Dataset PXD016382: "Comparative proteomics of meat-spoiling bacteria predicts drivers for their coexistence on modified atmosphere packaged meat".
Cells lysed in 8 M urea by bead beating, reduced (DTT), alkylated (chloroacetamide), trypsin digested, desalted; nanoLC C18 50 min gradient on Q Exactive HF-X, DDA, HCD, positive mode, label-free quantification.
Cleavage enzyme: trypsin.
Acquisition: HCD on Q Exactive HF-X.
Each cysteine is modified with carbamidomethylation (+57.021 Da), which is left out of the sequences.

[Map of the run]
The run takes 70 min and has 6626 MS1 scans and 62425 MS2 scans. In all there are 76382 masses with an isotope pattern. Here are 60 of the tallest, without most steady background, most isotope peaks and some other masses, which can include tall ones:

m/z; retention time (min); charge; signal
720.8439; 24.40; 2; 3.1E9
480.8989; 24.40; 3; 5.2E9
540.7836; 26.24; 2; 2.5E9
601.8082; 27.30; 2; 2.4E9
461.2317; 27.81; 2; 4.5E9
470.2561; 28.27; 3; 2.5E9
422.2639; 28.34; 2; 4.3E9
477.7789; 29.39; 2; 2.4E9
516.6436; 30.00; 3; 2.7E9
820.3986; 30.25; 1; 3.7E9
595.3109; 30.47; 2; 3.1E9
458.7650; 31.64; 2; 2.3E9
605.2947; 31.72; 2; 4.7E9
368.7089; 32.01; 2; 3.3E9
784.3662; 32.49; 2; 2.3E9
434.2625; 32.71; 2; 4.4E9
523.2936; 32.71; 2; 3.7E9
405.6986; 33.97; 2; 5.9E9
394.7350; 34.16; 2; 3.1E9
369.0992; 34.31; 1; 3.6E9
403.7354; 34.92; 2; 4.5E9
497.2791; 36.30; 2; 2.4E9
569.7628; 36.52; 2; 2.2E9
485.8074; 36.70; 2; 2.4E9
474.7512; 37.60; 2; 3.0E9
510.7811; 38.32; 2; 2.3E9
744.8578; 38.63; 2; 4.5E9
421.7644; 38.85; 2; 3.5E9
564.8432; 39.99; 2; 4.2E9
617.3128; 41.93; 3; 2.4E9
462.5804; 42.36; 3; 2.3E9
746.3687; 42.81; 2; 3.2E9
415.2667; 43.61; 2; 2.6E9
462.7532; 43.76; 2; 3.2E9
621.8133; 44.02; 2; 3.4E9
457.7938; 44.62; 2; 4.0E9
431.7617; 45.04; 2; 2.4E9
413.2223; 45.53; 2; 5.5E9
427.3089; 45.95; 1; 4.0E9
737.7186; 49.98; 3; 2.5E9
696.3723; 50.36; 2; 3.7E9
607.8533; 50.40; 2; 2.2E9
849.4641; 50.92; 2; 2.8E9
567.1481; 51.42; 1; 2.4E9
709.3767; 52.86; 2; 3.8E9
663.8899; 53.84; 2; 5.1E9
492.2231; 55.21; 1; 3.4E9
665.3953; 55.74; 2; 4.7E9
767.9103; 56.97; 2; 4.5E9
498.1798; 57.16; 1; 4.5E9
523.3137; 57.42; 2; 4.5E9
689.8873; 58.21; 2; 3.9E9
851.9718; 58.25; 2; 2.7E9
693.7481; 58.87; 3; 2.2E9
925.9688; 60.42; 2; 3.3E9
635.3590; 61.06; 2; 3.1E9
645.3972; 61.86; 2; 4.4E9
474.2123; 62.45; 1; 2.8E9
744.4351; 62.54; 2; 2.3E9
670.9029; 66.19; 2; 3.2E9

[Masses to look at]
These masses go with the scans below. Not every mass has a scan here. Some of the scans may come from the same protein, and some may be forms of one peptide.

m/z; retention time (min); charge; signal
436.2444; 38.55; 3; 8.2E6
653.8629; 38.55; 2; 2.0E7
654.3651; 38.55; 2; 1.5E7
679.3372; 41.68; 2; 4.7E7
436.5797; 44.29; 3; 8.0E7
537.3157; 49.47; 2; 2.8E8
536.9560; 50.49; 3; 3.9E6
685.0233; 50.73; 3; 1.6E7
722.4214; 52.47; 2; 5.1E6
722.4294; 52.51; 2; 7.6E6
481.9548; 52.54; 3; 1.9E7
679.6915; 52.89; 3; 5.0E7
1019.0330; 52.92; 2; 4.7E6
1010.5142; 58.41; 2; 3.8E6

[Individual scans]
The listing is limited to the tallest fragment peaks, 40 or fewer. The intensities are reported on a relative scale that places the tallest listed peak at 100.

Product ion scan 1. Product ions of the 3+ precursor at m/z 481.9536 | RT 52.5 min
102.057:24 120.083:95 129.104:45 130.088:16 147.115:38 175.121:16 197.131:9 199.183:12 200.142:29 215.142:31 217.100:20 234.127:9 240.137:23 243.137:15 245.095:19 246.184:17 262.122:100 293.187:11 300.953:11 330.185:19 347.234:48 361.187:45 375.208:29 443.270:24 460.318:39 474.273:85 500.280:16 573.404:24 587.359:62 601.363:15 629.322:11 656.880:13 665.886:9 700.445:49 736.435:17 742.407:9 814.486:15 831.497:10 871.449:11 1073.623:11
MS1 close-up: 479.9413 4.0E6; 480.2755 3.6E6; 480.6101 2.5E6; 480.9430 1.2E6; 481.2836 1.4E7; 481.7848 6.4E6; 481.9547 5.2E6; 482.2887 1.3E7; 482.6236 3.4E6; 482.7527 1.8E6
Peptide call: LEKELEELITVK (high, 99%)
From: Transcription elongation factor GreA (greA, A0AAW9KAW1)
What each peak is: 147.12 y1, 246.18 y2, 347.23 y3, 460.32 y4, 573.40 y5, 831.50 y7, 1073.62 y9, 601.36 y10++, 665.89 y11++, 243.14 b2, 500.28 b4, 742.41 b6, 871.45 b7, 129.10 y1-H2O, 130.09 y1-NH3, 656.88 y11-H2O++, 215.14 a2, 102.06 imm E
Another precursor seems to contribute: FNLLIGER/2 at m/z 481.28, with 175.12 y1, 262.12 b2, 361.19 y3, 375.21 b3, 474.27 y4, 587.36 y5, 700.45 y6, 814.49 y7

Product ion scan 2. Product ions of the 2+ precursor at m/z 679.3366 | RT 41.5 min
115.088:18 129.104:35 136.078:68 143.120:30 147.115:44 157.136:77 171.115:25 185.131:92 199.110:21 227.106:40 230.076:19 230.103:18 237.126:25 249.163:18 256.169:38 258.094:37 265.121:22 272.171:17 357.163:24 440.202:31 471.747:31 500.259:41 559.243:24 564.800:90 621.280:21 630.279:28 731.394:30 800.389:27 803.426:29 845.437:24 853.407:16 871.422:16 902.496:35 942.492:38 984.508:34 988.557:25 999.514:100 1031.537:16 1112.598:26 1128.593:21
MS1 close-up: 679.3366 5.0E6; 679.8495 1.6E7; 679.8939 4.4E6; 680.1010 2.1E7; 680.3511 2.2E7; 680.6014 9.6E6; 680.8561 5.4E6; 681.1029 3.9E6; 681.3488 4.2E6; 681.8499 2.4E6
Peptide call: DNPEVDEEALVK (fairly high, 90%)
From: L-lactate dehydrogenase (ldh, A0AAW9JQR5)
What each peak is: 147.12 y1, 803.43 y7, 902.50 y8, 1031.54 y9, 1128.59 y10, 564.80 y10++, 129.10 y1-H2O

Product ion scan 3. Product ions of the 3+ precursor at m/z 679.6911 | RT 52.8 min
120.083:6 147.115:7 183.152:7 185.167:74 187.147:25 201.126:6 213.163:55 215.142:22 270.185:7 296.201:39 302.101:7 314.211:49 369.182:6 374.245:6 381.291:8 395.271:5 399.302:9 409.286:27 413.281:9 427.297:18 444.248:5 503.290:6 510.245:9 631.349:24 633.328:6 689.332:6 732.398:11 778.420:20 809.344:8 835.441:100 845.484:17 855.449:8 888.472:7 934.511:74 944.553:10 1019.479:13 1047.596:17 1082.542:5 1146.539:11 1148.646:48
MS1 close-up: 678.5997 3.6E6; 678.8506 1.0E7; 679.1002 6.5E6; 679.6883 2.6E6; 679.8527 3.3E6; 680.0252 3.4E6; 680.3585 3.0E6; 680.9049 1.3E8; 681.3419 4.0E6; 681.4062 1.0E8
Peptide call: QGIQHVIEIPLTDAEMDK (low, 60%)
From: L-lactate dehydrogenase (ldh, A0AAW9JQR5), if the peptide is right
What each peak is: 147.12 y1, 809.34 y7, 1019.48 y9, 510.25 y9++, 888.47 b8-NH3, 444.25 b8-H2O++

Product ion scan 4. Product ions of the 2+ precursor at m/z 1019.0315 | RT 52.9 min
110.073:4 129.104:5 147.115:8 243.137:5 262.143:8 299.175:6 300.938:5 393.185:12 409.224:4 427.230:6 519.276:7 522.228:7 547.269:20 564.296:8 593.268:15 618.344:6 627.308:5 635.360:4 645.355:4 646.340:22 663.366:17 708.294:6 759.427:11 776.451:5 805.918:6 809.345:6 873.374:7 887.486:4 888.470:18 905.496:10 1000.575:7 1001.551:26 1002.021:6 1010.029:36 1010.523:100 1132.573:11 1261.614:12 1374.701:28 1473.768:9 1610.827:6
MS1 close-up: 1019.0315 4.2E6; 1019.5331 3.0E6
Peptide call: QGIQHVIEIPLTDAEMDK (high, 99%)
From: L-lactate dehydrogenase (ldh, A0AAW9JQR5)
What each peak is: 147.12 y1, 262.14 y2, 393.19 y3, 522.23 y4, 593.27 y5, 708.29 y6, 809.35 y7, 1132.57 y10, 1261.61 y11, 1374.70 y12, 1473.77 y13, 1610.83 y14, 805.92 y14++, 299.18 b3, 564.30 b5, 663.37 b6, 776.45 b7, 905.50 b8, 888.47 b16++, 129.10 y1-H2O, 409.22 b4-H2O, 547.27 b5-NH3, 645.36 b6-H2O, 646.34 b6-NH3, 759.43 b7-NH3, 887.49 b8-H2O, 1000.58 b9-H2O, 1001.55 b9-NH3, 1010.03 precursor-H2O++, 1010.52 precursor-NH3++, 243.14 IE internal, 627.31 PLTDAE internal, 110.07 imm H

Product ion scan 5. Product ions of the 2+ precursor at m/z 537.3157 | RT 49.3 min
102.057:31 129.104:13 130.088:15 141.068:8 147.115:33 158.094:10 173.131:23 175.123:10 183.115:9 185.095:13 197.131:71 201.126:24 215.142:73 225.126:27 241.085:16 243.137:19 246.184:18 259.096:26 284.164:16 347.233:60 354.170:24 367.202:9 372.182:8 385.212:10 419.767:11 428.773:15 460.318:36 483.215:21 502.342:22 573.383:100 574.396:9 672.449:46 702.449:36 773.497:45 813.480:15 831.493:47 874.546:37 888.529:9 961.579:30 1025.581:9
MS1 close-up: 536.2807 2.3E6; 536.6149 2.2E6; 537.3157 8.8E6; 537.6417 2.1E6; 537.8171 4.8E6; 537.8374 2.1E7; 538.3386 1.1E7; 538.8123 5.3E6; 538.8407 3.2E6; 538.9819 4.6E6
Compared with scan 1, this peptide measures about 370.22 Da lighter. Recurring here: scan 1's y1, y2, y3, y4 and y7. Shifted by that mass: that scan's b6 to 372.18 (b3 here).
Peptide call: ELEELITVK (high, 99%)
From: Transcription elongation factor GreA (greA, A0AAW9KAW1)
What each peak is: 147.12 y1, 246.18 y2, 347.23 y3, 460.32 y4, 702.45 y6, 831.49 y7, 243.14 b2, 372.18 b3, 129.10 y1-H2O, 130.09 y1-NH3, 813.48 y7-H2O, 225.13 b2-H2O, 354.17 b3-H2O, 483.22 b4-H2O, 102.06 a1, 215.14 a2, 241.09 EE-H2O internal, 259.10 EE internal
Another precursor seems to contribute: LSTTVATILR/2 at m/z 537.84, with 201.13 b2, 502.34 y4, 573.38 y5, 672.45 y6, 773.50 y7, 874.55 y8, 961.58 y9

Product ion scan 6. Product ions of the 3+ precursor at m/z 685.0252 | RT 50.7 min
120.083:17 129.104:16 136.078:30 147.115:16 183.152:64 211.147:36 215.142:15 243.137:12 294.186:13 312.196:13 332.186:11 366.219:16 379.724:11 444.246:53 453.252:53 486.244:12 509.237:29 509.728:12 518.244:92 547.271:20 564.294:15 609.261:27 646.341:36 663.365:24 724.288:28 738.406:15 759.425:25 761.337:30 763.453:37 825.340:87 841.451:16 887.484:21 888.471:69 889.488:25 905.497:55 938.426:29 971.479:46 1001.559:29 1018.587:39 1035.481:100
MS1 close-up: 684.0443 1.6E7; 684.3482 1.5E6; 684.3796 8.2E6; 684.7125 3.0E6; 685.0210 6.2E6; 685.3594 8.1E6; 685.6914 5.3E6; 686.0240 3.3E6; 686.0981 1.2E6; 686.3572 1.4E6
Relative to scan 4, this peptide measures about 16.01 Da heavier. The peaks in common include scan 4's b5, b6, b8 and y1. Shifted by that mass: scan 4's y5 to 609.26, y6 to 724.29, y7 to 825.34.
Peptide call: QGIQHVIEIPLTDAEM(+15.99)DK (high, 99%)
From: L-lactate dehydrogenase (ldh, A0AAW9JQR5)
What each peak is: 147.12 y1, 609.26 y5, 724.29 y6, 825.34 y7, 938.43 y8, 1035.48 y9, 518.24 y9++, 564.29 b5, 663.37 b6, 332.19 b6++, 905.50 b8, 453.25 b8++, 1018.59 b9, 129.10 y1-H2O, 761.34 y7-CH4SO, 971.48 y9-CH4SO, 486.24 y9-CH4SO++, 509.24 y9-H2O++, 509.73 y9-NH3++, 547.27 b5-NH3, 646.34 b6-NH3, 759.43 b7-NH3, 379.72 b7-H2O++, 887.48 b8-H2O, 888.47 b8-NH3, 444.25 b8-H2O++, 1001.56 b9-NH3, 183.15 IP-CO internal, 211.15 IP internal, 215.14 LT internal, 243.14 IE internal, 294.19 PLT-H2O internal, 312.20 PLT internal

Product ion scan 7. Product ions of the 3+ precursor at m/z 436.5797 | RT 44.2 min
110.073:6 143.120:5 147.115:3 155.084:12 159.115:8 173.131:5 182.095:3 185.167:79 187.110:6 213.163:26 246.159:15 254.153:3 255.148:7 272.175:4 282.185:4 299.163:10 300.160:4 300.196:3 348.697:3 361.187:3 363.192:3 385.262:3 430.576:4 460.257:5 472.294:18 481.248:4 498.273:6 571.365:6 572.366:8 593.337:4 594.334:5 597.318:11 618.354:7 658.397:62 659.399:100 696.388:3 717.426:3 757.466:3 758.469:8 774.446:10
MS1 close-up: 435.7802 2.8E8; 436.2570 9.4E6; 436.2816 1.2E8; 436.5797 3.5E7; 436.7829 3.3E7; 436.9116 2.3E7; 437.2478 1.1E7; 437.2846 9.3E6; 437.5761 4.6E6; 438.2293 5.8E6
Peptide call: QAIADLVHVDAR (high, 99%)
From: L-lactate dehydrogenase (ldh, A0AAW9JQR5)
What each peak is: 246.16 y2, 361.19 y3, 460.26 y4, 597.32 y5, 299.16 y5++, 696.39 y6, 348.70 y6++, 498.27 y9++, 182.10 b2-H2O, 481.25 b5-H2O, 594.33 b6-H2O, 430.58 precursor-H2O+++, 110.07 imm H
Another precursor seems to contribute: LVSVSLPR/2 at m/z 435.78, with 213.16 b2, 272.18 y2, 300.20 b3, 385.26 y3, 472.29 y4, 571.37 y5, 658.40 y6, 757.47 y7

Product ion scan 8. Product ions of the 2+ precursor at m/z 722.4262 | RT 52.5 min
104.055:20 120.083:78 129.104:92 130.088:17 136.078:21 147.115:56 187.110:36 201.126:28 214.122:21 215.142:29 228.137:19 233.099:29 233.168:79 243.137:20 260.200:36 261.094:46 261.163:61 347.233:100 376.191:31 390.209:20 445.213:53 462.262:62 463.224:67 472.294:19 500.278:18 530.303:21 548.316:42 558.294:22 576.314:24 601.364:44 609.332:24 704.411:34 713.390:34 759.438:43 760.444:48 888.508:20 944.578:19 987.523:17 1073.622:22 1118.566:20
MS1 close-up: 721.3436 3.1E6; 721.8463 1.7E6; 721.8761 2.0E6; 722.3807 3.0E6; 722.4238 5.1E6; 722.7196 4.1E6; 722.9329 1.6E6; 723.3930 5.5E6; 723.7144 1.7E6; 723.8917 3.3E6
The same neutral mass as scan 1, in a different charge state and at about the same time. The peaks in common include scan 1's b2, b4, y1, y3, y9 and y10++.
Peptide call: LEKELEELITVK (fairly high, 90%)
From: Transcription elongation factor GreA (greA, A0AAW9KAW1)
What each peak is: 147.12 y1, 347.23 y3, 944.58 y8, 1073.62 y9, 601.36 y10++, 243.14 b2, 500.28 b4, 129.10 y1-H2O, 130.09 y1-NH3, 215.14 a2

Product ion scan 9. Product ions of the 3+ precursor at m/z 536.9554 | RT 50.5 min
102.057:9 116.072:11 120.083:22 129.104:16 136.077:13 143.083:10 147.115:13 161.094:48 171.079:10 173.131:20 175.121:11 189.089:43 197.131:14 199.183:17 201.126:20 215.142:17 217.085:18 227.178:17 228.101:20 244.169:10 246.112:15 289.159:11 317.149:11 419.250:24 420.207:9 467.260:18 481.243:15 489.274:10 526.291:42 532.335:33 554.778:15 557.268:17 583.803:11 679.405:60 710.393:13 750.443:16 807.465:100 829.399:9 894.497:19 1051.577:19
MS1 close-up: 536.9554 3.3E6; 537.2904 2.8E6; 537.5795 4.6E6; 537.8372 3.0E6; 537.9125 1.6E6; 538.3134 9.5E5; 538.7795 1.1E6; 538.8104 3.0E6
Peptide call: LSEIDPMLHIDTPK (fairly high, 90%)
From: Tyrosine recombinase XerD (xerD, A0AAW9K8B5)
What each peak is: 147.12 y1, 244.17 y2, 710.39 y6, 1051.58 y9, 526.29 y9++, 583.80 y10++, 201.13 b2, 129.10 y1-H2O, 173.13 a2, 102.06 imm E

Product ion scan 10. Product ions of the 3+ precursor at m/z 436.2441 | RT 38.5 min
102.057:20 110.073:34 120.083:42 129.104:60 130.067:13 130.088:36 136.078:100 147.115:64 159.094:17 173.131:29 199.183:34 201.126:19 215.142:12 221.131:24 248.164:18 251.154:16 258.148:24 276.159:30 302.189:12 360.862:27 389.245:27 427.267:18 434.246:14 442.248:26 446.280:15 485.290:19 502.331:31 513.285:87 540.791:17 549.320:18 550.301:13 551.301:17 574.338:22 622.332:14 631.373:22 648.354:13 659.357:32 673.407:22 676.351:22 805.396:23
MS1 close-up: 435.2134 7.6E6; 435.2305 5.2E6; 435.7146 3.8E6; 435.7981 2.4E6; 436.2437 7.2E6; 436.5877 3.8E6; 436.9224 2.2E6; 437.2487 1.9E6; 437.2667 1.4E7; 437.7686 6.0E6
Peptide call: VRDAAYEIIEK (high, 99%)
From: L-lactate dehydrogenase (ldh, A0AAW9JQR5)
What each peak is: 147.12 y1, 276.16 y2, 389.25 y3, 502.33 y4, 631.37 y5, 442.25 b4, 513.29 b5, 676.35 b6, 805.40 b7, 129.10 y1-H2O, 130.09 y1-NH3, 258.15 y2-H2O, 120.08 b2-NH3++, 485.29 a5, 648.35 a6, 102.06 imm E, 136.08 imm Y

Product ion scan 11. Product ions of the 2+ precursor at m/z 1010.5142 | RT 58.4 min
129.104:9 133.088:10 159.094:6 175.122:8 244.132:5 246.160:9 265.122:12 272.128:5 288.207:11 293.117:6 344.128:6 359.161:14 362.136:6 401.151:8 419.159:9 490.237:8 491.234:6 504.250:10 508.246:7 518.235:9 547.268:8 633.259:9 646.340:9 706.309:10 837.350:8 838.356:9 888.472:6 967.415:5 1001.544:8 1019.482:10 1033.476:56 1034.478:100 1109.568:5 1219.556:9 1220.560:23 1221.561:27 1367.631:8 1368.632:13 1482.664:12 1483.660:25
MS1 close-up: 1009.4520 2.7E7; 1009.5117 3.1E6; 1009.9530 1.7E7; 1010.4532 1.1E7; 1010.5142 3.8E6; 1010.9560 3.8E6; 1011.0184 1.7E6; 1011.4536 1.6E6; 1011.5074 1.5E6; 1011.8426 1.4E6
Compared with scan 4, this peptide measures about 17.03 Da lighter. Shifted by that mass: scan 4's b5 to 547.27, b6 to 646.34, b8 to 888.47.
Peptide call: (-17.03)-QGIQHVIEIPLTDAEMDK (low, 60%)
From: L-lactate dehydrogenase (ldh, A0AAW9JQR5), if the peptide is right
What each peak is: 1019.48 y9, 547.27 b5, 646.34 b6, 888.47 b8, 1001.54 b9, 129.10 y1-H2O, 244.13 y2-H2O, 265.12 b3-NH3

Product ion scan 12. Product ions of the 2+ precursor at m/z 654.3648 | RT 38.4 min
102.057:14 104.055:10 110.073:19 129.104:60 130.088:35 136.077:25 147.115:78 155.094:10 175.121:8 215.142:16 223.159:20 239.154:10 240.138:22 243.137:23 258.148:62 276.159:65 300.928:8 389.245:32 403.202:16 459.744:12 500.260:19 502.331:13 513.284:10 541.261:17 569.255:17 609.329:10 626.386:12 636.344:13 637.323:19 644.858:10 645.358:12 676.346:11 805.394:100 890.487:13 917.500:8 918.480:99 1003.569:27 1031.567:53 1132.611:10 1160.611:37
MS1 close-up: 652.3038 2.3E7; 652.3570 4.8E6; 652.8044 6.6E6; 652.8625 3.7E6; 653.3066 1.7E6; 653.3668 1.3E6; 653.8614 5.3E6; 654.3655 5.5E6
Peptide call: VRDAAYEIIEK as its M+1 isotope (high, 99%)
From: L-lactate dehydrogenase (ldh, A0AAW9JQR5)
What each peak is: 147.12 y1, 276.16 y2, 389.25 y3, 502.33 y4, 513.28 b5, 676.35 b6, 805.39 b7, 403.20 b7++, 918.48 b8, 459.74 b8++, 1031.57 b9, 1160.61 b10, 129.10 y1-H2O, 130.09 y1-NH3, 258.15 y2-H2O, 239.15 b2-NH3, 890.49 a8, 1003.57 a9, 1132.61 a10, 644.86 precursor-H2O++, 215.14 EI-CO internal, 243.14 EI internal, 102.06 imm E, 136.08 imm Y, 645.36 precursor-H2O++ isotope

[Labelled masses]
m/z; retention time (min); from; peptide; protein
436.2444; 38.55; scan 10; VRDAAYEIIEK; ldh
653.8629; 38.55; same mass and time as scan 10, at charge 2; VRDAAYEIIEK; ldh
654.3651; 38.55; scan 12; VRDAAYEIIEK as its M+1 isotope; ldh
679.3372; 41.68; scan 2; DNPEVDEEALVK; ldh
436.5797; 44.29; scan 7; QAIADLVHVDAR; ldh
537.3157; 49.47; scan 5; ELEELITVK; greA
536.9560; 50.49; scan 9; LSEIDPMLHIDTPK; xerD
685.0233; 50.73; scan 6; QGIQHVIEIPLTDAEM(+15.99)DK; ldh
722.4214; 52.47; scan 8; LEKELEELITVK; greA
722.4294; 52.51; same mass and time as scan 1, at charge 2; LEKELEELITVK; greA
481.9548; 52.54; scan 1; LEKELEELITVK; greA
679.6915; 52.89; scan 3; QGIQHVIEIPLTDAEMDK (uncertain); ldh, if the peptide is right
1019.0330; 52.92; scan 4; QGIQHVIEIPLTDAEMDK; ldh
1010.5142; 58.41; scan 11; (-17.03)-QGIQHVIEIPLTDAEMDK (uncertain); ldh, if the peptide is right

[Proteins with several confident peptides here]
- Scans 1, 5 and 8: 2 peptides of Transcription elongation factor GreA (greA, A0AAW9KAW1). These scans cover residues 16-27 of its 156 residues.
- Scans 2, 4, 6, 7, 10 and 12: 4 peptides of L-lactate dehydrogenase (ldh, A0AAW9JQR5). These scans cover residues 160-171, 205-216, 221-231 and 284-301 of its 321 residues. Scans 3 and 11 may belong here too.